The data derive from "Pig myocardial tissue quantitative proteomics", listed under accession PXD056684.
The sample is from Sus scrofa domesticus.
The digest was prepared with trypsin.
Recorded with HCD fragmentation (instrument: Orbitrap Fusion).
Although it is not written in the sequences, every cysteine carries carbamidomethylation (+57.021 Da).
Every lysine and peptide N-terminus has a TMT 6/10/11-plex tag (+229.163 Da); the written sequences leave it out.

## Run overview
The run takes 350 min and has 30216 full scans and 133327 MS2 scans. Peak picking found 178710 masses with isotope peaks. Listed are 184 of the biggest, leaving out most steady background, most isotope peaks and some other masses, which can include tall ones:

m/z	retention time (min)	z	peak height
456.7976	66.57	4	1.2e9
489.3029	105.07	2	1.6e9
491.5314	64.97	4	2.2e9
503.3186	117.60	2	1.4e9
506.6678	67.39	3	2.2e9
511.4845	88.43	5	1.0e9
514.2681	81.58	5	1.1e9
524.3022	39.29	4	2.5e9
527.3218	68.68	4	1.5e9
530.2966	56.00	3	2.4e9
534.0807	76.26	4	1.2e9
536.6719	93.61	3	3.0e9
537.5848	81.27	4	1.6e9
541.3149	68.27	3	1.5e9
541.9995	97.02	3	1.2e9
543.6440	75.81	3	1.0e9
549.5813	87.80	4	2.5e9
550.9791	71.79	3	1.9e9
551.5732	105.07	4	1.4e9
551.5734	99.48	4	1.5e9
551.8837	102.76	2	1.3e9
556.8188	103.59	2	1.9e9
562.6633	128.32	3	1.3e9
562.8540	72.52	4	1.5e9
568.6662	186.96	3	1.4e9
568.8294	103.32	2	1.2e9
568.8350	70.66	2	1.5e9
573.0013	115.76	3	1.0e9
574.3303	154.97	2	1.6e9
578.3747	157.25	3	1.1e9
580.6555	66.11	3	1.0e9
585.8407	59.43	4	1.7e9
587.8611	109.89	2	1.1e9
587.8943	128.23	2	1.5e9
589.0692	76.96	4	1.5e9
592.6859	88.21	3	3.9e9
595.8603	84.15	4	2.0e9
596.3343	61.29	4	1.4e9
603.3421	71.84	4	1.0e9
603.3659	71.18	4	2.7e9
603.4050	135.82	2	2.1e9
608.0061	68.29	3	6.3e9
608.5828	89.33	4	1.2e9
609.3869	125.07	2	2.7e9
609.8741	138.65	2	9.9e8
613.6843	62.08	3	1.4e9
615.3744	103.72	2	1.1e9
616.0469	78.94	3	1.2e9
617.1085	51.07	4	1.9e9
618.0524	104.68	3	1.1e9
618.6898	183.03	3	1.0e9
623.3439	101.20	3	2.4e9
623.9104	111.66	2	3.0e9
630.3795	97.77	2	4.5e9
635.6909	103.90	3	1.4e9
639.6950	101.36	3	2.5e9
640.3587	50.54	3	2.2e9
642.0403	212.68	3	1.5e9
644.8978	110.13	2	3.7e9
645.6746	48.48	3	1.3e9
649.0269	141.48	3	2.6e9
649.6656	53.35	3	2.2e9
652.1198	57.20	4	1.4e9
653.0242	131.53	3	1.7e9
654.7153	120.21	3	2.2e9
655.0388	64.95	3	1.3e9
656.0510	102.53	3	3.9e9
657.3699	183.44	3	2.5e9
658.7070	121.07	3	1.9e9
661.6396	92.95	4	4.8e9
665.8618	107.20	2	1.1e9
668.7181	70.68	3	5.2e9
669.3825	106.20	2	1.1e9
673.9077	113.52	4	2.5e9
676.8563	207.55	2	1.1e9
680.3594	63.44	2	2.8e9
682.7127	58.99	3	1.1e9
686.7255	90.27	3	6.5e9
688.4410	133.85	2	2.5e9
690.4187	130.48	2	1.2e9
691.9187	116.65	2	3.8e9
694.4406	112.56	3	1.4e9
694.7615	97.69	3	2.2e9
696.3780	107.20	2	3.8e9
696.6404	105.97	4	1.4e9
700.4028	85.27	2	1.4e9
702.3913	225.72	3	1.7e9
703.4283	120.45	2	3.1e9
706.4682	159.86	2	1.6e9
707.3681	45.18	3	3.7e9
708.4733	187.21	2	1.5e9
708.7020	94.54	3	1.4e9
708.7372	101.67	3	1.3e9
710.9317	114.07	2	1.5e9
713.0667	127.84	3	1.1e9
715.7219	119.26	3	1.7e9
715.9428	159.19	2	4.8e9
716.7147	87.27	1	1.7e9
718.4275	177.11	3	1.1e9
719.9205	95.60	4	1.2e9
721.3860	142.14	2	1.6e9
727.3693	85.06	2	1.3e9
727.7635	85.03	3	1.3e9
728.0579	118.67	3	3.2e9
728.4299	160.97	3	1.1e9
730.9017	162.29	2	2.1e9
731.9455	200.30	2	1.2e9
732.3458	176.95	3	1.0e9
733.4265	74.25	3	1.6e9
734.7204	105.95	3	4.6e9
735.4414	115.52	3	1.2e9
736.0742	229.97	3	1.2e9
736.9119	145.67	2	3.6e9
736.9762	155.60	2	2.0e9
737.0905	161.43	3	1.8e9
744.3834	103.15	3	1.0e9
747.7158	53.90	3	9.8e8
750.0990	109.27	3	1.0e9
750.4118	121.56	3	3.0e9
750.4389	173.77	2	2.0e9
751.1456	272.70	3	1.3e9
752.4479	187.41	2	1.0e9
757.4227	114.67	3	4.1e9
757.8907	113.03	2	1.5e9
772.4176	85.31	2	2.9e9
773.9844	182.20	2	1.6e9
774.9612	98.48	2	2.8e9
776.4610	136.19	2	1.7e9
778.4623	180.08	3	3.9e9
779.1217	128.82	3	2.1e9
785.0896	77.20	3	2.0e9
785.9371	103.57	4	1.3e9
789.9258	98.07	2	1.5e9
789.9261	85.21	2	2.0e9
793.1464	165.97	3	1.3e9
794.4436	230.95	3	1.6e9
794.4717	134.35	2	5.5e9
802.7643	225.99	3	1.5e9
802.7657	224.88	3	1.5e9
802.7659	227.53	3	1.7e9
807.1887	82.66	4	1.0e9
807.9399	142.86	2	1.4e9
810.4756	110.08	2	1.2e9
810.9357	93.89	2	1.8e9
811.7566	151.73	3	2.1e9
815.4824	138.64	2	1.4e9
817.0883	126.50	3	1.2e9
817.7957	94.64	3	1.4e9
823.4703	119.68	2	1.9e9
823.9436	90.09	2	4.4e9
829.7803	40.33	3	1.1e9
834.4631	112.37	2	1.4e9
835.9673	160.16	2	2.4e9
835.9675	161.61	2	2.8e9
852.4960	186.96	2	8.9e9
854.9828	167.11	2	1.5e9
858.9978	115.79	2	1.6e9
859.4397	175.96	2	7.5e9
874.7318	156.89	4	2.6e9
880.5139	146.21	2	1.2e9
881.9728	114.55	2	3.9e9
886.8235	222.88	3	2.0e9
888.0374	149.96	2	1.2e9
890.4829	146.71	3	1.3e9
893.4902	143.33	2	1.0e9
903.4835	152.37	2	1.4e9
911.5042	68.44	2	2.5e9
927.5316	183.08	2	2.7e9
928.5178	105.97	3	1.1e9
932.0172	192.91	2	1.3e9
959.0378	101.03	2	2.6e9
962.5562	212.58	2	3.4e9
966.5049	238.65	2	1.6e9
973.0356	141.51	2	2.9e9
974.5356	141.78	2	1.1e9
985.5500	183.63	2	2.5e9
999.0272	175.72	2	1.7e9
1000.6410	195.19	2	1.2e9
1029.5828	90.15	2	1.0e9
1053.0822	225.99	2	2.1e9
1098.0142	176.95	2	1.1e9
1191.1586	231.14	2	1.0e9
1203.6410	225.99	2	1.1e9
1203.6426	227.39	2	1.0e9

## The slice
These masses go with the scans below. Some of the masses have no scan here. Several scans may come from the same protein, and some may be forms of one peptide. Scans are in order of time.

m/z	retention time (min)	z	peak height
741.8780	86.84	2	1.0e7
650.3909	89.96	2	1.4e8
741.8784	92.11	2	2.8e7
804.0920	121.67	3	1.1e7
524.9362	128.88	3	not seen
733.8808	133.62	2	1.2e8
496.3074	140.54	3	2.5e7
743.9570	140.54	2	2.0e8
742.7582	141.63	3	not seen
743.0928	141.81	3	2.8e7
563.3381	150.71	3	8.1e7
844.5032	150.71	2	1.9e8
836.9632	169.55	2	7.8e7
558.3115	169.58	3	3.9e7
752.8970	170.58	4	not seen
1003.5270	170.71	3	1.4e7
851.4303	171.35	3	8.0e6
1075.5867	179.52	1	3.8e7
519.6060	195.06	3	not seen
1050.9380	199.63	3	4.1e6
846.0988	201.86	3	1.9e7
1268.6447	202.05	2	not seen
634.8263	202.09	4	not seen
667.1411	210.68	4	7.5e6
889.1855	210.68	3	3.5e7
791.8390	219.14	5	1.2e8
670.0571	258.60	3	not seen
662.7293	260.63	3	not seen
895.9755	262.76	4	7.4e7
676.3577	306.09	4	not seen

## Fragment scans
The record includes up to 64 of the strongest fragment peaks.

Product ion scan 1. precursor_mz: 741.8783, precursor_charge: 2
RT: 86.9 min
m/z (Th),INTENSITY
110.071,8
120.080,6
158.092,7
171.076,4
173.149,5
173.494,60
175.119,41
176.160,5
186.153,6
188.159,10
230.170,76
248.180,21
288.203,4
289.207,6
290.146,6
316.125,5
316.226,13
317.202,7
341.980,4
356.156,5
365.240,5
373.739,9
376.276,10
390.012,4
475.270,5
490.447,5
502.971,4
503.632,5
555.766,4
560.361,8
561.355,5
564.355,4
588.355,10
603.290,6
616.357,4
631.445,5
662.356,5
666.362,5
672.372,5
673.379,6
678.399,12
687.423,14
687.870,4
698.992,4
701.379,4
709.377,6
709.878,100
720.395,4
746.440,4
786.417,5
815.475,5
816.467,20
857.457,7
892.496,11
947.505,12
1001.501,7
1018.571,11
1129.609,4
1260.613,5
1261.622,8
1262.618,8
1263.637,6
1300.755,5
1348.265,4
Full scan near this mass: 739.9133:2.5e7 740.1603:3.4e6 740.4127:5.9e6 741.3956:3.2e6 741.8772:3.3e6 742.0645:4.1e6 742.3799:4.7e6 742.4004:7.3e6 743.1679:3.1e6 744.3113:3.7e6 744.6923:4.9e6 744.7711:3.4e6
Peaks accounted for: 175.119 (y1 +R) | 290.146 (y2 +D) | 317.202 (b1 +S) | 475.270 (b3 +TG) | 588.355 (b4 +I) | 687.423 (b5 +V) | 816.467 (b6 +E) | 947.505 (b7 +M) | 158.092 (y1-NH3) | 603.290 (y5-CH4SO) | 1001.501 (y9-CH4SO) | 1129.609 (b9-CH4SO) | 289.207 (a1) | 560.361 (a4) | 709.878 (precursor-CH4SO++) | 230.170 (intact tag)
Candidate peptides:
1. STGIVEMVM[+15.9949]DR (confidence 90%)
2. STGIVEM[+15.9949]VMDR (confidence 5%)

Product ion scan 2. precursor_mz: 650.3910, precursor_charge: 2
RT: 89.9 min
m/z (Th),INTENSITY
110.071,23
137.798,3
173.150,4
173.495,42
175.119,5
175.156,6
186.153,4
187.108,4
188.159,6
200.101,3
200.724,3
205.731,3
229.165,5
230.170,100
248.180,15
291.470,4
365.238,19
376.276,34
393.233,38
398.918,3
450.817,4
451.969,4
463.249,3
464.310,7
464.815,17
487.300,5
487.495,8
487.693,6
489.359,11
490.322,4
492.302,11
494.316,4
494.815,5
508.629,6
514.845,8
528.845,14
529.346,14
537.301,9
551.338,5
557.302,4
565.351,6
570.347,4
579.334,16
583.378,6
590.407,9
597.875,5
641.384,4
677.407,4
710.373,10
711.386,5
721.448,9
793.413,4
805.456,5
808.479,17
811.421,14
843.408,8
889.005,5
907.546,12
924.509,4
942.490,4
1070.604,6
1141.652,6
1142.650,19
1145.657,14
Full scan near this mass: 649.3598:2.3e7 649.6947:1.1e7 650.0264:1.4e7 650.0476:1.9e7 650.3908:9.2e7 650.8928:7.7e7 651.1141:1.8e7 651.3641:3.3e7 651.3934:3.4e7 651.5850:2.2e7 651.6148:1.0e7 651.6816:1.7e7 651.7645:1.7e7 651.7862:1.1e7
Peaks accounted for: 376.276 (y1 +K) | 489.359 (y2 +I) | 590.407 (y3 +T) | 721.448 (y4 +M) | 808.479 (y5 +S) | 907.546 (y6 +V) | 393.233 (b1 +Y) | 492.302 (b2 +V) | 579.334 (b3 +S) | 710.373 (b4 +M) | 811.421 (b5 +T) | 924.509 (b6 +I) | 793.413 (b5-H2O) | 365.238 (a1) | 464.310 (a2) | 551.338 (a3) | 641.384 (precursor-H2O++) | 230.170 (intact tag)
Candidate peptides:
1. YVSMTIK (confidence 99%)

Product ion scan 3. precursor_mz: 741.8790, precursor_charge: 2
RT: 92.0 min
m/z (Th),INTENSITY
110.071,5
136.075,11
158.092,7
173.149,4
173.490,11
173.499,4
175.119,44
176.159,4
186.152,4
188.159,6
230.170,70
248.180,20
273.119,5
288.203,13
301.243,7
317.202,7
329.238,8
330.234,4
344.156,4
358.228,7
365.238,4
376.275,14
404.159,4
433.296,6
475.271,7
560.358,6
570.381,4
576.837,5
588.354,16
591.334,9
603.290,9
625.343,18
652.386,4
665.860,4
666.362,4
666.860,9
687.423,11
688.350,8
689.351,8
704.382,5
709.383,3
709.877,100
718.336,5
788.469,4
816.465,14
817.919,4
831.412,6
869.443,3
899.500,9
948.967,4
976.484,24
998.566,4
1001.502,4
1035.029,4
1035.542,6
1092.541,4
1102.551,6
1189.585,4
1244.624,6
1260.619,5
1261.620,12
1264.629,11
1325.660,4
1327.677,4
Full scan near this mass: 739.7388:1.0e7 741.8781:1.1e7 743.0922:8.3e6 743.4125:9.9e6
Same precursor as scan 1, but 5 min later. A modification may sit on another residue here, which would move the fragments between the two sites. Shared peaks include that scan's b1, b3, b4, b5, b6 and y1.
Peaks accounted for: 175.119 (y1 +R) | 317.202 (b1 +S) | 475.271 (b3 +TG) | 588.354 (b4 +I) | 687.423 (b5 +V) | 816.465 (b6 +E) | 158.092 (y1-NH3) | 273.119 (y2-NH3) | 404.159 (y3-NH3) | 603.290 (y5-CH4SO) | 1001.502 (y9-CH4SO) | 1102.551 (y10-CH4SO) | 899.500 (b7-CH4SO) | 998.566 (b8-CH4SO) | 560.358 (a4) | 788.469 (a6) | 709.877 (precursor-CH4SO++) | 230.170 (intact tag)
Candidate peptides:
1. STGIVEM[+15.9949]VMDR (confidence 95%)

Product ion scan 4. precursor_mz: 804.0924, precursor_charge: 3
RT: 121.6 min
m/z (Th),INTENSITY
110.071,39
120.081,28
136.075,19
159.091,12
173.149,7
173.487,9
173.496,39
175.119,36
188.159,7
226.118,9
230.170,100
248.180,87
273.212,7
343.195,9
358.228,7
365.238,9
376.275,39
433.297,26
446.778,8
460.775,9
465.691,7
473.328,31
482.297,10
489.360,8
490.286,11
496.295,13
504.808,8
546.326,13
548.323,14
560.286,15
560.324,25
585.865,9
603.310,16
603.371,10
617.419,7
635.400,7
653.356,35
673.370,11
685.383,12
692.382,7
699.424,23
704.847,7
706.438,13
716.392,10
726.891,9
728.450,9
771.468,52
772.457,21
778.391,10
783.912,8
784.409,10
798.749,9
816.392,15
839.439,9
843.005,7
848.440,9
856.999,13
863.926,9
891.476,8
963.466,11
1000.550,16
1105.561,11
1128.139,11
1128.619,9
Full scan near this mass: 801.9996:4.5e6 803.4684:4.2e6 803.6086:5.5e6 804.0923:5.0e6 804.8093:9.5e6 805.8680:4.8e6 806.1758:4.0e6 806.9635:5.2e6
Peaks accounted for: 376.275 (y1 +K) | 433.297 (y2 +G) | 548.323 (y3 +D) | 685.383 (y4 +H) | 343.195 (y4++) | 110.071 (imm(H)) | 120.081 (imm(F)) | 136.075 (imm(Y)) | 230.170 (intact tag)
Candidate peptides:
1. FTIENEGTYTVQIHDGK (confidence 90%)
Further peaks fit a co-eluting peptide: AGSDLVLDAAVGGKPEPK, 3+, precursor 804.47. Ions: 358.228 (b2) | 473.328 (y2) | 560.286 (b4) | 673.370 (b5) | 699.424 (y4) | 1000.550 (b8)

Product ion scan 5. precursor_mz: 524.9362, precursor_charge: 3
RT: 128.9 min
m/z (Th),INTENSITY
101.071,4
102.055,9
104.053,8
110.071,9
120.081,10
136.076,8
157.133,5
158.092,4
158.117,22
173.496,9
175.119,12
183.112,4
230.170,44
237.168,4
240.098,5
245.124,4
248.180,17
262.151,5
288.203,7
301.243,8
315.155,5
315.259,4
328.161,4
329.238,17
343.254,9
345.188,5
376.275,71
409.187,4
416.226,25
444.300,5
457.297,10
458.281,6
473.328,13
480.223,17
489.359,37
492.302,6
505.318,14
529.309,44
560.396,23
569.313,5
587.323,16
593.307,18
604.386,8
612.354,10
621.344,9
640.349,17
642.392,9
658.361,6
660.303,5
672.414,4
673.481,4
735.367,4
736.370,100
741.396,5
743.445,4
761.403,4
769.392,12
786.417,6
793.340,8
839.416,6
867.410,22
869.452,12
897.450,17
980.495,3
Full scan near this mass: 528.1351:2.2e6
Peaks accounted for: 175.119 (y1 +R) | 262.151 (y2 +S) | 409.187 (y3 +M[+15.9949]) | 480.223 (y4 +A) | 593.307 (y5 +L) | 329.238 (b1 +V) | 492.302 (b2 +Y) | 621.344 (b3 +E) | 736.370 (b4 +D) | 867.410 (b5 +M) | 980.495 (b6 +I) | 158.092 (y1-NH3) | 245.124 (y2-NH3) | 416.226 (y4-CH4SO) | 529.309 (y5-CH4SO) | 642.392 (y6-CH4SO) | 345.188 (y6-NH3++) | 301.243 (a1) | 839.416 (a5) | 102.055 (imm(E)) | 104.053 (imm(M)) | 136.076 (imm(Y)) | 230.170 (intact tag)
Candidate peptides:
1. VYEDMILAM[+15.9949]SR (confidence 99%)

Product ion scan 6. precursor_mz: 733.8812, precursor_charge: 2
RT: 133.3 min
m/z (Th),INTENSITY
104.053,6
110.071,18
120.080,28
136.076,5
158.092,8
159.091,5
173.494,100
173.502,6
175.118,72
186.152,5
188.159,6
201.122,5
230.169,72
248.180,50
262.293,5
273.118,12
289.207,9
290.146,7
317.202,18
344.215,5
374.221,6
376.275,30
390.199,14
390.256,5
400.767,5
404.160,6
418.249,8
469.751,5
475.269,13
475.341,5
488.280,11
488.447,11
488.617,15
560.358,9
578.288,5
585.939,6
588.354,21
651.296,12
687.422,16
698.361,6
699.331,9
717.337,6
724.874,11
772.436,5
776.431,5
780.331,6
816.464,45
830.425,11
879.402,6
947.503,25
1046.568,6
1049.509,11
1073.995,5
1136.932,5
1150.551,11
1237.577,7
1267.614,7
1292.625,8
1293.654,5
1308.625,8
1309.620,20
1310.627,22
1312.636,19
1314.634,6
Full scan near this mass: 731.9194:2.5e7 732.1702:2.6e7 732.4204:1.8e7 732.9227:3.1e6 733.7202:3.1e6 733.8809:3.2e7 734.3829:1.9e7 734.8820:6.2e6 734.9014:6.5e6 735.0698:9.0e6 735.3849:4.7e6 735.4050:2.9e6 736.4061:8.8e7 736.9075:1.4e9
Relative to scan 1, the neutral mass is about 15.99 Da lighter. The peaks in common include scan 1's b1, b3, b4, b5, b6, b7, y1 and y2.
Peaks accounted for: 175.118 (y1 +R) | 290.146 (y2 +D) | 651.296 (y5 +MVM) | 780.331 (y6 +E) | 879.402 (y7 +V) | 1049.509 (y9 +GI) | 1150.551 (y10 +T) | 317.202 (b1 +S) | 418.249 (b2 +T) | 475.269 (b3 +G) | 588.354 (b4 +I) | 687.422 (b5 +V) | 816.464 (b6 +E) | 947.503 (b7 +M) | 1046.568 (b8 +V) | 158.092 (y1-NH3) | 273.118 (y2-NH3) | 404.160 (y3-NH3) | 289.207 (a1) | 390.256 (a2) | 560.358 (a4) | 724.874 (precursor-H2O++) | 104.053 (imm(M)) | 230.169 (intact tag)
Candidate peptides:
1. STGIVEMVMDR (confidence 99%)

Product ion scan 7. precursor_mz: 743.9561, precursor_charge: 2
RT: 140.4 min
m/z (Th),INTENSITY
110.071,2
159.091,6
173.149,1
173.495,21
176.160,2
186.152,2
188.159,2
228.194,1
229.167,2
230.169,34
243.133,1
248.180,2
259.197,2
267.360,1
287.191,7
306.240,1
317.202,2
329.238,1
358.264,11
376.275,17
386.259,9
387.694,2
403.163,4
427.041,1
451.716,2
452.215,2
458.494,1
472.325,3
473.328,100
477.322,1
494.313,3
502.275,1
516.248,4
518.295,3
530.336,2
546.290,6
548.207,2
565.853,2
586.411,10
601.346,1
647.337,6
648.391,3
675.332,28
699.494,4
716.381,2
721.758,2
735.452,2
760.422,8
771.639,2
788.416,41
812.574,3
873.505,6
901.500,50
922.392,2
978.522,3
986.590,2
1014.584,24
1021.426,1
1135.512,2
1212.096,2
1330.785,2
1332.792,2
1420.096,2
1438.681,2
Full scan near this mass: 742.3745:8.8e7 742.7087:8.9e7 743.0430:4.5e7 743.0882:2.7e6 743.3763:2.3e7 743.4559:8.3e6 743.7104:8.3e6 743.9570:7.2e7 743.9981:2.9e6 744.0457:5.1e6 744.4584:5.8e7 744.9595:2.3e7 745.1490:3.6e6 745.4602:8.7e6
Peaks accounted for: 376.275 (y1 +K) | 473.328 (y2 +P) | 586.411 (y3 +I) | 699.494 (y4 +L) | 812.574 (y5 +L) | 287.191 (b1 +G) | 386.259 (b2 +V) | 546.290 (b3 +C) | 675.332 (b4 +E) | 788.416 (b5 +L) | 901.500 (b6 +L) | 1014.584 (b7 +I) | 259.197 (a1) | 358.264 (a2) | 518.295 (a3) | 647.337 (a4) | 760.422 (a5) | 873.505 (a6) | 986.590 (a7) | 243.133 (internal EL) | 403.163 (internal CEL) | 516.248 (internal CELL) | 230.169 (intact tag)
Candidate peptides:
1. GVCELLIPK (confidence 99%)

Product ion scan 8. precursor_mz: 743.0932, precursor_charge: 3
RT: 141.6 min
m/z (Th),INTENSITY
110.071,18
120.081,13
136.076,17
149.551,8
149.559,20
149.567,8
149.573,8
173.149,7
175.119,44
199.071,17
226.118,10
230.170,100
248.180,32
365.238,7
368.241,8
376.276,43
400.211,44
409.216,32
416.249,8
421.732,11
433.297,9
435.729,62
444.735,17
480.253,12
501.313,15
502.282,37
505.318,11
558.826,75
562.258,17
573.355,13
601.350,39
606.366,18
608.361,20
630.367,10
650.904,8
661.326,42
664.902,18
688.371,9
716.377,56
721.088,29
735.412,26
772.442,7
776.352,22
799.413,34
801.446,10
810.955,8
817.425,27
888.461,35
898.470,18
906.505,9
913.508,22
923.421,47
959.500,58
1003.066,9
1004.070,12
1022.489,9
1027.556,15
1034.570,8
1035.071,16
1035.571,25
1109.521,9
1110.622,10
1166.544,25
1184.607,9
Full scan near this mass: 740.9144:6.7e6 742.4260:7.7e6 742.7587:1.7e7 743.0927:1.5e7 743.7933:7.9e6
Peaks accounted for: 376.276 (y1 +K) | 505.318 (y2 +E) | 606.366 (y3 +T) | 735.412 (y4 +E) | 898.470 (y5 +Y) | 1110.622 (y7 +VL) | 416.249 (b1 +W) | 501.313 (b4++ +LKD) | 558.826 (b5++ +D) | 608.361 (b6++ +V) | 664.902 (b7++ +L) | 810.955 (b9++ +YE) | 136.076 (imm(Y)) | 230.170 (intact tag)
Candidate peptides:
1. WLKDDVLYETEK at M+1 (confidence 99%)

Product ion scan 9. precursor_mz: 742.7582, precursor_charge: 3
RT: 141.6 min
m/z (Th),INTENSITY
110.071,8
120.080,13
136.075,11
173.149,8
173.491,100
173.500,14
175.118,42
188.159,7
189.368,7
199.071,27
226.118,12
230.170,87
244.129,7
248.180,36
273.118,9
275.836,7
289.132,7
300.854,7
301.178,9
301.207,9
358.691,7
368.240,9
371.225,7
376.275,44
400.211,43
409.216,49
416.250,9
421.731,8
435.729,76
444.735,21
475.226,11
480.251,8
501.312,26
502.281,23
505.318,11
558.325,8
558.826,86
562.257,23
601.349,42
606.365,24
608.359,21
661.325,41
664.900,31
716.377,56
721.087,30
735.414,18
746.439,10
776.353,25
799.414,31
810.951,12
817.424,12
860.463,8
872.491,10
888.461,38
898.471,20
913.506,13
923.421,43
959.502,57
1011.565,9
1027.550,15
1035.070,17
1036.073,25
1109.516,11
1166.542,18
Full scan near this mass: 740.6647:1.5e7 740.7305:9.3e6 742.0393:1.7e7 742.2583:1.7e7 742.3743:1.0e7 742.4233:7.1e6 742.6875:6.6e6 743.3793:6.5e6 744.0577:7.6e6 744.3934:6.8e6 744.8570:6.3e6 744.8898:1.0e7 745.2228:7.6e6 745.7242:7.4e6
Peaks accounted for: 376.275 (y1 +K) | 505.318 (y2 +E) | 606.365 (y3 +T) | 735.414 (y4 +E) | 898.471 (y5 +Y) | 416.250 (b1 +W) | 501.312 (b4++ +LKD) | 558.826 (b5++ +D) | 608.359 (b6++ +V) | 664.900 (b7++ +L) | 746.439 (b8++ +Y) | 810.951 (b9++ +E) | 136.075 (imm(Y)) | 230.170 (intact tag)
Candidate peptides:
1. WLKDDVLYETEK (confidence 99%)
Further peaks fit a co-eluting peptide: GTGGVDTAAVGSVFDVSNADR, 3+, precursor 742.04. Ions: 175.118 (y1) | 475.226 (y4) | 502.281 (b4) | 562.257 (y5) | 601.349 (b5) | 661.325 (y6) | 716.377 (b6) | 776.353 (y7) | 817.424 (b7) | 888.461 (b8) | 923.421 (y8) | 959.502 (b9) | 1109.516 (y10) | 1166.542 (y11)

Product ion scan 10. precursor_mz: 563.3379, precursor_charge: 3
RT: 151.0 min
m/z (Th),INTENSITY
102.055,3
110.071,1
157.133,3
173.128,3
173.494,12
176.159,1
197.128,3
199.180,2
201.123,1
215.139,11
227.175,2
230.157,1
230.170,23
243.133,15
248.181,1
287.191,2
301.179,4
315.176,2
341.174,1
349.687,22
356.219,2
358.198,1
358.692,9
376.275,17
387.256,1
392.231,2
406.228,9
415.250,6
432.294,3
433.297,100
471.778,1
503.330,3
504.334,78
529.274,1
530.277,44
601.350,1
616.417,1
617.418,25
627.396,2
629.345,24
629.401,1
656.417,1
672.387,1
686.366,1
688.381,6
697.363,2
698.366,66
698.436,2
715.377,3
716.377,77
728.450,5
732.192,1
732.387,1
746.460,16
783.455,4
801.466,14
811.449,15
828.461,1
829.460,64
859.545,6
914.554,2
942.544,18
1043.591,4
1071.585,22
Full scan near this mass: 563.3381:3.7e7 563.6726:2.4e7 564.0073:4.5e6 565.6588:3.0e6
Peaks accounted for: 376.275 (y1 +K) | 433.297 (y2 +G) | 504.334 (y3 +A) | 617.418 (y4 +I) | 746.460 (y5 +E) | 859.545 (y6 +L) | 287.191 (b1 +G) | 415.250 (b2 +Q) | 530.277 (b3 +D) | 629.345 (b4 +V) | 716.377 (b5 +S) | 829.460 (b6 +I) | 942.544 (b7 +L) | 1071.585 (b8 +E) | 728.450 (y5-H2O) | 698.366 (b5-H2O) | 811.449 (b6-H2O) | 387.256 (a2) | 601.350 (a4) | 688.381 (a5) | 801.466 (a6) | 914.554 (a7) | 1043.591 (a8) | 173.128 (internal SI-CO) | 199.180 (internal IL-CO) | 201.123 (internal SI) | 215.139 (internal LE-CO) | 227.175 (internal IL) | 243.133 (internal LE) | 356.219 (internal ILE) | 102.055 (imm(E)) | 230.170 (intact tag)
Candidate peptides:
1. GQDVSILEIAGK (confidence 99%)

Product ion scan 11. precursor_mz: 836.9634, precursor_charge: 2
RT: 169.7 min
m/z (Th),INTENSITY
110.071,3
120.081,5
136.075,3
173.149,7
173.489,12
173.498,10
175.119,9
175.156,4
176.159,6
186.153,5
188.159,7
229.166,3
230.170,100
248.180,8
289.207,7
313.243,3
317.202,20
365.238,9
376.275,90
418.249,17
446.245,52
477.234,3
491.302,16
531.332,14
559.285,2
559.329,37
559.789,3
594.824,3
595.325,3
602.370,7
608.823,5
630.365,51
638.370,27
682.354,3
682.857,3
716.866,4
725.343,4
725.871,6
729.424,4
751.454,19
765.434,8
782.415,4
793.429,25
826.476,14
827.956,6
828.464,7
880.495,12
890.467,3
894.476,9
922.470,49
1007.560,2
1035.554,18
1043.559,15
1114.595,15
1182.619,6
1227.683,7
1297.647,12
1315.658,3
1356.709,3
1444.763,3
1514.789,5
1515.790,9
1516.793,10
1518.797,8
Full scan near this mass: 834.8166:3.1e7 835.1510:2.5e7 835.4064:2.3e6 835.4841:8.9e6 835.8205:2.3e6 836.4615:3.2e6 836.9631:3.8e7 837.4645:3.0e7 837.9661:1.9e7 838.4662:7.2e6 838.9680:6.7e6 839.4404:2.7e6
Peaks accounted for: 376.275 (y1 +K) | 491.302 (y2 +D) | 638.370 (y3 +F) | 751.454 (y4 +I) | 880.495 (y5 +E) | 1043.559 (y6 +Y) | 1114.595 (y7 +A) | 1227.683 (y8 +L) | 317.202 (b1 +S) | 446.245 (b2 +E) | 559.329 (b3 +L) | 630.365 (b4 +A) | 793.429 (b5 +Y) | 922.470 (b6 +E) | 1035.554 (b7 +I) | 1182.619 (b8 +F) | 1297.647 (b9 +D) | 289.207 (a1) | 418.249 (a2) | 531.332 (a3) | 602.370 (a4) | 765.434 (a5) | 894.476 (a6) | 1007.560 (a7) | 827.956 (precursor-H2O++) | 477.234 (internal ELAY) | 120.081 (imm(F)) | 136.075 (imm(Y)) | 230.170 (intact tag) | 828.464 (precursor-H2O++ iso1)
Candidate peptides:
1. SELAYEIFDK (confidence 99%)

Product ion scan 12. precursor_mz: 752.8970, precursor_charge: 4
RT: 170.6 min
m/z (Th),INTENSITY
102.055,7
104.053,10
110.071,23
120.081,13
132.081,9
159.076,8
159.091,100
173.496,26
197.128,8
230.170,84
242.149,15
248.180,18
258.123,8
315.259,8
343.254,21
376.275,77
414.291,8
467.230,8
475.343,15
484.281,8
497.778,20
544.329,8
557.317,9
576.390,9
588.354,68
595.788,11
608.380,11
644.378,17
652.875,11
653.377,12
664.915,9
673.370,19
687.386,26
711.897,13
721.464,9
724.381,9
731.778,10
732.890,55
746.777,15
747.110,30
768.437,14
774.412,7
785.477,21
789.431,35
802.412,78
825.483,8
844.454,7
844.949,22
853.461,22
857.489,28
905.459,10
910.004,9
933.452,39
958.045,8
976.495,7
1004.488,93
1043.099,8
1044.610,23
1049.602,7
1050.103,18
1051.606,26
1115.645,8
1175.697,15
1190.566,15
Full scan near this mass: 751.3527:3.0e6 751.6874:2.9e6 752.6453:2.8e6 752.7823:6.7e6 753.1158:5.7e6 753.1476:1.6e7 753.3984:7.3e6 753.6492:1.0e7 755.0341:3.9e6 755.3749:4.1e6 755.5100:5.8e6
Peaks accounted for: 376.275 (y1 +K) | 1175.697 (y6) | 588.354 (y6++) | 652.875 (y7++ +E) | 732.890 (y8++ +C) | 789.431 (y9++ +I) | 853.461 (y10++ +Q) | 910.004 (y11++ +L) | 343.254 (b1 +I) | 544.329 (b4 +GGS) | 673.370 (b5 +E) | 802.412 (b6 +E) | 933.452 (b7 +M) | 1004.488 (b8 +A) | 1190.566 (b9 +W) | 724.381 (y8-NH3++) | 844.454 (y10-H2O++) | 844.949 (y10-NH3++) | 315.259 (a1) | 774.412 (a6) | 905.459 (a7) | 976.495 (a8) | 242.149 (internal LQ) | 258.123 (internal AW) | 102.055 (imm(E)) | 104.053 (imm(M)) | 159.091 (imm(W)) | 230.170 (intact tag) | 653.377 (y7++ iso1)
Candidate peptides:
1. IGGSEEMAWLQICEPTEKDK (confidence 99%)

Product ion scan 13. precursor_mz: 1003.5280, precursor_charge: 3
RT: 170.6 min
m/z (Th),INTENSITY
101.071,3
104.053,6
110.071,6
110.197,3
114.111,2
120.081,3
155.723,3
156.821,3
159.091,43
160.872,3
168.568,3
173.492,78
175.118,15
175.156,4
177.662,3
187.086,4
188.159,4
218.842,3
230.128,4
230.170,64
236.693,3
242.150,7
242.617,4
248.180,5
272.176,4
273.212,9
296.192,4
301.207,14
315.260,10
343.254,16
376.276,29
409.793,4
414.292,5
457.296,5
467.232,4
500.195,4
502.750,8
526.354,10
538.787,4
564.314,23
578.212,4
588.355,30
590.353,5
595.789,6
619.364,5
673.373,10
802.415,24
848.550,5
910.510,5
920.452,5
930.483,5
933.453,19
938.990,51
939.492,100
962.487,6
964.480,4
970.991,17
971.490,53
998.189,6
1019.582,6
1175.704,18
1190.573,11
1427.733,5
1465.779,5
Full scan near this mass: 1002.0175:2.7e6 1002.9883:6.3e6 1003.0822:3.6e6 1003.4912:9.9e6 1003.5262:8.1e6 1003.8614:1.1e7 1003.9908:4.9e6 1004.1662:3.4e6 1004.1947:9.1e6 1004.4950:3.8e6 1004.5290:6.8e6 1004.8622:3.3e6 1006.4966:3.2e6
The same neutral mass as scan 12, in a different charge state and at about the same time. Recurring here: scan 12's b1, b5, b6, b7, b9, y1, y6 and y6++.
Peaks accounted for: 376.276 (y1 +K) | 1175.704 (y6) | 588.355 (y6++) | 343.254 (b1 +I) | 457.296 (b3 +GG) | 673.373 (b5 +SE) | 802.415 (b6 +E) | 933.453 (b7 +M) | 1190.573 (b9 +AW) | 315.260 (a1) | 101.071 (imm(Q)) | 104.053 (imm(M)) | 159.091 (imm(W)) | 230.170 (intact tag)
Candidate peptides:
1. IGGSEEMAWLQICEPTEKDK (confidence 90%)

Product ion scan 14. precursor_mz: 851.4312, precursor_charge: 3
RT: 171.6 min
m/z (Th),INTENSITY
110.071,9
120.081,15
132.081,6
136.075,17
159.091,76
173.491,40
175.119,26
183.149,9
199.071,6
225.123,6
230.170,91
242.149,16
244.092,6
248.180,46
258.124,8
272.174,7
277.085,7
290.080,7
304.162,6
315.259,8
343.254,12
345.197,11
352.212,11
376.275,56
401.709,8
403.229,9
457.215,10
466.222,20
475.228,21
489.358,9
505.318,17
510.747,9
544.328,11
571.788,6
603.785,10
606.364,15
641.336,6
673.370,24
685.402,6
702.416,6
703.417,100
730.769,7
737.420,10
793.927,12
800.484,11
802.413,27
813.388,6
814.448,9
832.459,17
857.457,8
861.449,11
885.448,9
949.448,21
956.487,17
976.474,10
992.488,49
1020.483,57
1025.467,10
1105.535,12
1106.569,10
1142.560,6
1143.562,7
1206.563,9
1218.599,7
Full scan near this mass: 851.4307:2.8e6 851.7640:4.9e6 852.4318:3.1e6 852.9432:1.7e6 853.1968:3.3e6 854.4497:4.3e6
Against scan 12, the neutral mass is about 456.29 Da lighter. Recurring here: that scan's b1, b4, b5, b6 and y1.
Peaks accounted for: 376.275 (y1 +K) | 505.318 (y2 +E) | 606.364 (y3 +T) | 703.417 (y4 +P) | 352.212 (y4++) | 832.459 (y5 +E) | 992.488 (y6 +C) | 343.254 (b1 +I) | 544.328 (b4 +GGS) | 673.370 (b5 +E) | 802.413 (b6 +E) | 949.448 (b7 +M[+15.9949]) | 1020.483 (b8 +A) | 1206.563 (b9 +W) | 685.402 (y4-H2O) | 814.448 (y5-H2O) | 885.448 (b7-CH4SO) | 956.487 (b8-CH4SO) | 1142.560 (b9-CH4SO) | 315.259 (a1) | 242.149 (internal LQ) | 258.124 (internal AW) | 277.085 (internal EM[+15.9949]) | 290.080 (internal CE) | 159.091 (imm(W)) | 230.170 (intact tag) | 1143.562 (b9-CH4SO iso1)
Candidate peptides:
1. IGGSEEM[+15.9949]AWLQICEPTEK (confidence 99%)

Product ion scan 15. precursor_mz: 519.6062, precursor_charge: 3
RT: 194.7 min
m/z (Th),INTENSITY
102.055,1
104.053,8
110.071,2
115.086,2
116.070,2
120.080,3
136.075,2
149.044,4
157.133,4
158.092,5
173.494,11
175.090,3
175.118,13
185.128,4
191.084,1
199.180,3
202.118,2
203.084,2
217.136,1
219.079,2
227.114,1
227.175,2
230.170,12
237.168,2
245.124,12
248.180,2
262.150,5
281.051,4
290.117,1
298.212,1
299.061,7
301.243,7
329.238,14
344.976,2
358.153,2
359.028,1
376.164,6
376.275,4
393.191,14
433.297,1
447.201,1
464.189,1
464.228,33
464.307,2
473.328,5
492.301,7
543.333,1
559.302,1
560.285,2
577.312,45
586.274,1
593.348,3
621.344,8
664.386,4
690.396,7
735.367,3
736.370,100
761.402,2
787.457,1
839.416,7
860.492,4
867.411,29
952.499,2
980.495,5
Against scan 5, this peptide measures about 15.99 Da lighter. Shared peaks include scan 5's b1, b2, b3, b4, b5, b6, y1 and y2. Moved by the same mass: that scan's y3 to 393.191, y4 to 464.228, y5 to 577.312.
Peaks accounted for: 175.118 (y1 +R) | 262.150 (y2 +S) | 393.191 (y3 +M) | 464.228 (y4 +A) | 577.312 (y5 +L) | 690.396 (y6 +I) | 329.238 (b1 +V) | 492.301 (b2 +Y) | 621.344 (b3 +E) | 736.370 (b4 +D) | 867.411 (b5 +M) | 980.495 (b6 +I) | 158.092 (y1-NH3) | 245.124 (y2-NH3) | 376.164 (y3-NH3) | 447.201 (y4-NH3) | 559.302 (y5-H2O) | 560.285 (y5-NH3) | 301.243 (a1) | 464.307 (a2) | 593.348 (a3) | 839.416 (a5) | 952.499 (a6) | 157.133 (internal LA-CO) | 175.090 (internal AM-CO) | 185.128 (internal LA) | 191.084 (internal MS-CO) | 199.180 (internal IL-CO) | 203.084 (internal AM) | 219.079 (internal MS) | 227.175 (internal IL) | 290.117 (internal AMS) | 298.212 (internal ILA) | 102.055 (imm(E)) | 104.053 (imm(M)) | 136.075 (imm(Y)) | 230.170 (intact tag)
Candidate peptides:
1. VYEDMILAMSR (confidence 99%)

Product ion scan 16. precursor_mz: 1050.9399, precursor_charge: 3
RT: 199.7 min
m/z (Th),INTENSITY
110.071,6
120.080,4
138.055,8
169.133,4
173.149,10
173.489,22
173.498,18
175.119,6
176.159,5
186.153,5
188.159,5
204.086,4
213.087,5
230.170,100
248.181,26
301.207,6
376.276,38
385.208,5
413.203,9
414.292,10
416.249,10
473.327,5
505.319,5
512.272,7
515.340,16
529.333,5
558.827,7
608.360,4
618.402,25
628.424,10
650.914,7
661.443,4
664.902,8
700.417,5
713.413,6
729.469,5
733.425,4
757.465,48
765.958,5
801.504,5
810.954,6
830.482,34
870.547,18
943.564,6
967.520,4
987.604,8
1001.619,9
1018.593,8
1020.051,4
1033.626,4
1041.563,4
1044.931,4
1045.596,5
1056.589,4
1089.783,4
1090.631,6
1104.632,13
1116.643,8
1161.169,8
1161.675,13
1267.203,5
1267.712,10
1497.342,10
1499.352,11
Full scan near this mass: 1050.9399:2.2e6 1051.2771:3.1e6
Against scan 9, the neutral mass is about 924.55 Da heavier. Shared peaks include that scan's b1, b5++, b6++, b7++, b9++, y1 and y2.
Peaks accounted for: 376.276 (y1 +K) | 505.319 (y2 +E) | 618.402 (y3 +L) | 733.425 (y4 +D) | 830.482 (y5 +P) | 943.564 (y6 +L) | 650.914 (y7++ +K) | 765.958 (y9++ +TE) | 416.249 (b1 +W) | 529.333 (b2 +L) | 1001.619 (b4 +KD) | 1116.643 (b5 +D) | 558.827 (b5++) | 608.360 (b6++ +V) | 664.902 (b7++ +L) | 810.954 (b9++ +YE) | 1104.632 (b12++ +TEK) | 1161.169 (b13++ +L) | 1267.203 (b15++ +PD) | 1044.931 (precursor-H2O+++) | 230.170 (intact tag) | 1161.675 (b13++ iso1) | 1267.712 (b15++ iso1)
Candidate peptides:
1. WLKDDVLYETEKLPDLEK (confidence 99%)

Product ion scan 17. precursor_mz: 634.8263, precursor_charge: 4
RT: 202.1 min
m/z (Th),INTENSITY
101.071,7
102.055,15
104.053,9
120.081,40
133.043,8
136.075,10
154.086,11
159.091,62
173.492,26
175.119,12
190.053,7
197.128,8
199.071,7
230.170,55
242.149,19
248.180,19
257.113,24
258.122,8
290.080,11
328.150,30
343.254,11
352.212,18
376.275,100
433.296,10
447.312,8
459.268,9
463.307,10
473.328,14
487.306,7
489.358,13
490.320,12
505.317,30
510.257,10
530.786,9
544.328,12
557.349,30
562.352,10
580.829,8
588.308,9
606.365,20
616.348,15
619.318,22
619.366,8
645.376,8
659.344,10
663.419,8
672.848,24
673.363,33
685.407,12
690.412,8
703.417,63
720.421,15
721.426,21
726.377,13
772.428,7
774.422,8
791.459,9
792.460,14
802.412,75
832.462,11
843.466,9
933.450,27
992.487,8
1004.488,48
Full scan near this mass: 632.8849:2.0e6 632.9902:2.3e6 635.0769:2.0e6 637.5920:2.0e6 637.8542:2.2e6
Relative to scan 14, the neutral mass is about 16.00 Da lighter. Recurring here: scan 14's b6, y1, y2, y3, y4, y4++, y5 and y6. Shifted by that mass: that scan's b7 to 933.450, b8 to 1004.488.
Peaks accounted for: 376.275 (y1 +K) | 505.317 (y2 +E) | 606.365 (y3 +T) | 703.417 (y4 +P) | 352.212 (y4++) | 832.462 (y5 +E) | 992.487 (y6 +C) | 343.254 (b1 +I) | 544.328 (b4 +GGS) | 802.412 (b6 +EE) | 933.450 (b7 +M) | 1004.488 (b8 +A) | 487.306 (y2-H2O) | 685.407 (y4-H2O) | 774.422 (a6) | 242.149 (internal LQ) | 258.122 (internal AW) | 290.080 (internal CE) | 328.150 (internal EPT) | 101.071 (imm(Q)) | 102.055 (imm(E)) | 104.053 (imm(M)) | 133.043 (imm(C(cam))) | 159.091 (imm(W)) | 230.170 (intact tag)
Candidate peptides:
1. IGGSEEMAWLQICEPTEK (confidence 99%)

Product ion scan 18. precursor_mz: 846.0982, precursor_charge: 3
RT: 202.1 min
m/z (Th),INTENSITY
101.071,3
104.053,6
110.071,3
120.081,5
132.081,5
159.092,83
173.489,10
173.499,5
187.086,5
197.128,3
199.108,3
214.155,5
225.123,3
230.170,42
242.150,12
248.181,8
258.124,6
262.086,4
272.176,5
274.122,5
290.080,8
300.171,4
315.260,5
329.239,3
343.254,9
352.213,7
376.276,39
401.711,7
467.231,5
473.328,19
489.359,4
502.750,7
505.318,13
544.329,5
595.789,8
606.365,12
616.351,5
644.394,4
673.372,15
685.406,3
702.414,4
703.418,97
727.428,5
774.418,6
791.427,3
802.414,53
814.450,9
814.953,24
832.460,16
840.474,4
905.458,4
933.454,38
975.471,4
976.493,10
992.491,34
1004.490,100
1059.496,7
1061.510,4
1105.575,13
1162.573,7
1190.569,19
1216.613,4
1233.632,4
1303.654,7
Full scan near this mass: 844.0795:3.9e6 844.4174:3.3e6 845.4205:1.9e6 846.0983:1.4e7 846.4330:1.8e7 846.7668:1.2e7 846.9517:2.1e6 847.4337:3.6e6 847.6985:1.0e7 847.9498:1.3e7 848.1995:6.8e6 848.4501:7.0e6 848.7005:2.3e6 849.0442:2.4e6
The same neutral mass as scan 17, in a different charge state and at about the same time. Shared peaks include that scan's b8, y1, y2, y3, y4, y4++, y5 and y6.
Peaks accounted for: 376.276 (y1 +K) | 505.318 (y2 +E) | 606.365 (y3 +T) | 703.418 (y4 +P) | 352.213 (y4++) | 832.460 (y5 +E) | 992.491 (y6 +C) | 1105.575 (y7 +I) | 1233.632 (y8 +Q) | 343.254 (b1 +I) | 544.329 (b4 +GGS) | 673.372 (b5 +E) | 802.414 (b6 +E) | 933.454 (b7 +M) | 1004.490 (b8 +A) | 1190.569 (b9 +W) | 1303.654 (b10 +L) | 685.406 (y4-H2O) | 814.450 (y5-H2O) | 975.471 (y6-NH3) | 1216.613 (y8-NH3) | 315.260 (a1) | 774.418 (a6) | 905.458 (a7) | 976.493 (a8) | 1162.573 (a9) | 199.108 (internal PT) | 214.155 (internal LQ-CO) | 242.150 (internal LQ) | 258.124 (internal AW) | 262.086 (internal CE-CO) | 272.176 (internal WL-CO) | 274.122 (internal IC) | 290.080 (internal CE) | 300.171 (internal WL) | 101.071 (imm(Q)) | 104.053 (imm(M)) | 159.092 (imm(W)) | 230.170 (intact tag)
Candidate peptides:
1. IGGSEEMAWLQICEPTEK (confidence 99%)

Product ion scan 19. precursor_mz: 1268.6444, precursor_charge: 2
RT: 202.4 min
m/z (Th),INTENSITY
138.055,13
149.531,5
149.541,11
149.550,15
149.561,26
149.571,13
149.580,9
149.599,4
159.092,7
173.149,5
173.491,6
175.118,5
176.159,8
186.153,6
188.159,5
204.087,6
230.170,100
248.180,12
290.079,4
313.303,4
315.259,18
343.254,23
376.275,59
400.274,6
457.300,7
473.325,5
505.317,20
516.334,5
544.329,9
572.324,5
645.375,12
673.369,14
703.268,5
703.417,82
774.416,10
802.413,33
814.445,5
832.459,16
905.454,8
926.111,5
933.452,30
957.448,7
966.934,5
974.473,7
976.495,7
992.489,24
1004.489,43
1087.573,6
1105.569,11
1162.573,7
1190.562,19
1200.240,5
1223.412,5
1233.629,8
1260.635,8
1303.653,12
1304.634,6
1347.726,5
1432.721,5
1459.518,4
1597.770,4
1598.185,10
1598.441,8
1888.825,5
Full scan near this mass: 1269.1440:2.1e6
Same neutral mass as scan 18, at another charge and at about the same time. Shared peaks include that scan's b10, y1, y2, y4, y5, y6, y7 and y8.
Peaks accounted for: 376.275 (y1 +K) | 505.317 (y2 +E) | 703.417 (y4 +PT) | 832.459 (y5 +E) | 992.489 (y6 +C) | 1105.569 (y7 +I) | 1233.629 (y8 +Q) | 343.254 (b1 +I) | 400.274 (b2 +G) | 457.300 (b3 +G) | 544.329 (b4 +S) | 673.369 (b5 +E) | 802.413 (b6 +E) | 933.452 (b7 +M) | 1004.489 (b8 +A) | 1190.562 (b9 +W) | 1303.653 (b10 +L) | 814.445 (y5-H2O) | 974.473 (y6-H2O) | 1087.573 (y7-H2O) | 315.259 (a1) | 516.334 (a4) | 645.375 (a5) | 774.416 (a6) | 905.454 (a7) | 976.495 (a8) | 1162.573 (a9) | 290.079 (internal CE) | 159.092 (imm(W)) | 230.170 (intact tag)
Candidate peptides:
1. IGGSEEMAWLQICEPTEK (confidence 99%)

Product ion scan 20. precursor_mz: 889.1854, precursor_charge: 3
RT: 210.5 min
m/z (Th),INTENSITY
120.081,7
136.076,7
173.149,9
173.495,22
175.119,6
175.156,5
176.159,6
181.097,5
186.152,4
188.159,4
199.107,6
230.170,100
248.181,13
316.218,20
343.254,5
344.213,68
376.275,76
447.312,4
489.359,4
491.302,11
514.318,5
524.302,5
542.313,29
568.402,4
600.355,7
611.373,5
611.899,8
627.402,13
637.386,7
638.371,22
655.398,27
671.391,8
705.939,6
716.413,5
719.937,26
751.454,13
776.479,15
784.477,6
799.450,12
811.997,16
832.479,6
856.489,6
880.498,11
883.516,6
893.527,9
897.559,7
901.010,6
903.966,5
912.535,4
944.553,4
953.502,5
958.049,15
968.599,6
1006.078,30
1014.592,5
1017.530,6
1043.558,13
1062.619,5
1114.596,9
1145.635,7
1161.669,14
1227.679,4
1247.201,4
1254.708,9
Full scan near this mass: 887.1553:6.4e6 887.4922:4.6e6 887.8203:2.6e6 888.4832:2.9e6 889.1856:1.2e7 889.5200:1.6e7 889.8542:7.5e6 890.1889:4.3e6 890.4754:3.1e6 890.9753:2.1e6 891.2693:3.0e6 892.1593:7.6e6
Compared with scan 11, the neutral mass is about 992.62 Da heavier. The peaks in common include that scan's y1, y2, y3, y4, y5, y6, y7 and y8.
Peaks accounted for: 376.275 (y1 +K) | 491.302 (y2 +D) | 638.371 (y3 +F) | 751.454 (y4 +I) | 880.498 (y5 +E) | 1043.558 (y6 +Y) | 1114.596 (y7 +A) | 1227.679 (y8 +L) | 901.010 (y11++ +KSE) | 1006.078 (y13++ +PL) | 1062.619 (y14++ +I) | 1161.669 (y16++ +PT) | 344.213 (b1 +N) | 542.313 (b3 +PT) | 655.398 (b4 +I) | 611.899 (b7++ +PLK) | 719.937 (b9++ +SE) | 776.479 (b10++ +L) | 811.997 (b11++ +A) | 893.527 (b12++ +Y) | 958.049 (b13++ +E) | 1014.592 (b14++ +I) | 1145.635 (b16++ +FD) | 524.302 (b3-H2O) | 637.386 (b4-H2O) | 316.218 (a1) | 514.318 (a3) | 627.402 (a4) | 883.516 (precursor-NH3+++) | 181.097 (internal PT-H2O) | 199.107 (internal PT) | 568.402 (internal PLK) | 784.477 (internal PLKSE) | 897.559 (internal PLKSEL) | 120.081 (imm(F)) | 136.076 (imm(Y)) | 230.170 (intact tag)
Candidate peptides:
1. NPTIPLKSELAYEIFDK (confidence 99%)

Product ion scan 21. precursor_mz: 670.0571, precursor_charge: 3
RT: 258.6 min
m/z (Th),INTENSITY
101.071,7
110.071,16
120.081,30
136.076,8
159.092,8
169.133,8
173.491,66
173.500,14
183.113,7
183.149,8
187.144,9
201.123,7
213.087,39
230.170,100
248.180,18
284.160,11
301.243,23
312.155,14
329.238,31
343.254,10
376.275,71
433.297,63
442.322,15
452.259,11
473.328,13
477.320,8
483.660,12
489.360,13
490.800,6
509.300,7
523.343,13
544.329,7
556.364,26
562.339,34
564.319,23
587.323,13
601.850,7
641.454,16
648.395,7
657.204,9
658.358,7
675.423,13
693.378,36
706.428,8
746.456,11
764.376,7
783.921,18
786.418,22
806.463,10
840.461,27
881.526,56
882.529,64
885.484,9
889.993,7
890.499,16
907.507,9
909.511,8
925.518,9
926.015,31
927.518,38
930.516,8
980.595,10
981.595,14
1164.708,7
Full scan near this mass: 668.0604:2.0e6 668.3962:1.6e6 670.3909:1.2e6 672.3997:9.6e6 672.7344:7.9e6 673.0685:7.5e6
Peaks accounted for: none made
Candidate peptides: unidentified

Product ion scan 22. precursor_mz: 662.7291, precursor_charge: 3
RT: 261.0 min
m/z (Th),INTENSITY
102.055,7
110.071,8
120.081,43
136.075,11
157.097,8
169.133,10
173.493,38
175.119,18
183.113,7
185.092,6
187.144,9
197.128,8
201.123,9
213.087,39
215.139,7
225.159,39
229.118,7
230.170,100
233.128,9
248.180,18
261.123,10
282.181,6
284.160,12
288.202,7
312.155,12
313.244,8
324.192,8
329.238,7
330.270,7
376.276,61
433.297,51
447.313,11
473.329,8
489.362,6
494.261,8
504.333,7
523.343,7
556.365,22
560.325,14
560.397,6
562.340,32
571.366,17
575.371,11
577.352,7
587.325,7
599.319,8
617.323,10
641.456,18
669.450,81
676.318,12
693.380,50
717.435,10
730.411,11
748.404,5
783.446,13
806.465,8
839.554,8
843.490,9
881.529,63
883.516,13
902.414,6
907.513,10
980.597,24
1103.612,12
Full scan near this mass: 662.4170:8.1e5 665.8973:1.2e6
Peaks accounted for: 376.276 (y1 +K) | 433.297 (y2 +G) | 562.340 (y3 +E) | 693.380 (y4 +M) | 806.465 (y5 +I) | 907.513 (y6 +T) | 329.238 (b1 +V) | 556.365 (b4 +IGG) | 669.450 (b5 +L) | 881.529 (b7 +PD) | 980.597 (b8 +V) | 641.456 (a5) | 312.155 (internal PDV) | 102.055 (imm(E)) | 230.170 (intact tag)
Candidate peptides:
1. VIGGLPDVVTIMEGK (confidence 99%)

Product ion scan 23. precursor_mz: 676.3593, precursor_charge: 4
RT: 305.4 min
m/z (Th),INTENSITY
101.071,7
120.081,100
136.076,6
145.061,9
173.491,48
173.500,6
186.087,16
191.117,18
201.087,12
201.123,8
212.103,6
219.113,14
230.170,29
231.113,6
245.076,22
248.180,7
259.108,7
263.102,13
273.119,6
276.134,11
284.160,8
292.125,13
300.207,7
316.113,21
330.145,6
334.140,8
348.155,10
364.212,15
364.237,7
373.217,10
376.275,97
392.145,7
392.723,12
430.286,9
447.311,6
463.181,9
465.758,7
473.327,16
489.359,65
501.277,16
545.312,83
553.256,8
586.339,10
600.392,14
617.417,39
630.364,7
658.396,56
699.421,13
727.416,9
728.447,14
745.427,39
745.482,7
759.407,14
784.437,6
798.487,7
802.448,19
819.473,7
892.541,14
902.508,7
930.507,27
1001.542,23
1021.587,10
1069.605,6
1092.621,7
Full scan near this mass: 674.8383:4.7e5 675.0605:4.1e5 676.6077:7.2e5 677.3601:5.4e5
Peaks accounted for: 376.275 (y1 +K) | 489.359 (y2 +L) | 617.417 (y3 +Q) | 745.482 (y4 +Q) | 892.541 (y5 +F) | 1021.587 (y6 +E) | 1092.621 (y7 +A) | 430.286 (b2 +SL) | 545.312 (b3 +D) | 658.396 (b4 +L) | 745.427 (b5 +S) | 802.448 (b6 +G) | 930.507 (b7 +Q) | 1001.542 (b8 +A) | 600.392 (y3-NH3) | 728.447 (y4-NH3) | 727.416 (b5-H2O) | 784.437 (b6-H2O) | 902.508 (a7) | 145.061 (internal SG) | 186.087 (internal GQ) | 191.117 (internal AF-CO) | 201.087 (internal EA) | 201.123 (internal LS) | 219.113 (internal AF) | 245.076 (internal DE) | 263.102 (internal FD) | 273.119 (internal SGQ) | 276.134 (internal FQ) | 316.113 (internal DEA) | 330.145 (internal EAF-H2O) | 334.140 (internal AFD) | 348.155 (internal EAF) | 392.145 (internal FDE) | 463.181 (internal AFDE) | 101.071 (imm(Q)) | 120.081 (imm(F)) | 230.170 (intact tag)
Candidate peptides:
1. SLDLSGQAFDEAFAEFQQLK (confidence 99%)

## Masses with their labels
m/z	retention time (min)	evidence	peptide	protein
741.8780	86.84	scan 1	STGIVEMVM[+15.9949]DR (site uncertain)	MYOM2
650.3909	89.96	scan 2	YVSMTIK	MYOM2
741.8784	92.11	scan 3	STGIVEM[+15.9949]VMDR	MYOM2
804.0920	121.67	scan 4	FTIENEGTYTVQIHDGK	MYOM2
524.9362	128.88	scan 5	VYEDMILAM[+15.9949]SR	MYOM2
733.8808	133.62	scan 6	STGIVEMVMDR	MYOM2
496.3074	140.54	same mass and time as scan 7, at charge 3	GVCELLIPK	MYOM2
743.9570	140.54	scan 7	GVCELLIPK	MYOM2
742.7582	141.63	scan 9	WLKDDVLYETEK	MYOM2
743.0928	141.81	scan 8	WLKDDVLYETEK at M+1	MYOM2
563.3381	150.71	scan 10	GQDVSILEIAGK	MYOM2
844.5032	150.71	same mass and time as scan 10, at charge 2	GQDVSILEIAGK	MYOM2
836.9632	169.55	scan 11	SELAYEIFDK	MYOM2
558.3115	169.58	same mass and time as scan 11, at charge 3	SELAYEIFDK	MYOM2
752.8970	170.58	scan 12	IGGSEEMAWLQICEPTEKDK	MYOM2
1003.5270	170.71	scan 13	IGGSEEMAWLQICEPTEKDK	MYOM2
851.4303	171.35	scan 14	IGGSEEM[+15.9949]AWLQICEPTEK	MYOM2
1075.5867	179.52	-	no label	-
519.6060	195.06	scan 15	VYEDMILAMSR	MYOM2
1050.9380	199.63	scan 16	WLKDDVLYETEKLPDLEK	MYOM2
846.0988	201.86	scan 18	IGGSEEMAWLQICEPTEK	MYOM2
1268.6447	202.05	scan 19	IGGSEEMAWLQICEPTEK	MYOM2
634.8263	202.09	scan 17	IGGSEEMAWLQICEPTEK	MYOM2
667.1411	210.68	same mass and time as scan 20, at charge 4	NPTIPLKSELAYEIFDK	MYOM2
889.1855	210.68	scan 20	NPTIPLKSELAYEIFDK	MYOM2
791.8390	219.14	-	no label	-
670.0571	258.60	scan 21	no label	-
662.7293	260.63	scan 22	VIGGLPDVVTIMEGK	MYOM2
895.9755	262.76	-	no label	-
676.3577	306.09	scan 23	SLDLSGQAFDEAFAEFQQLK	MYOM2

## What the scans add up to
- Scans 1, 2, 3, 4, 5, 6, 7, 8, 9, 10, 11, 12, 13, 14, 15, 16, 17, 18, 19, 20, 22 and 23: 14 peptides of Myomesin 2 (MYOM2, A0A8D1E6J6). These scans cover residues 1035-1051, 1091-1118, 1185-1211, 1229-1251, 1301-1320, 1337-1356, 1368-1382 and 1422-1428 of its 1484 residues.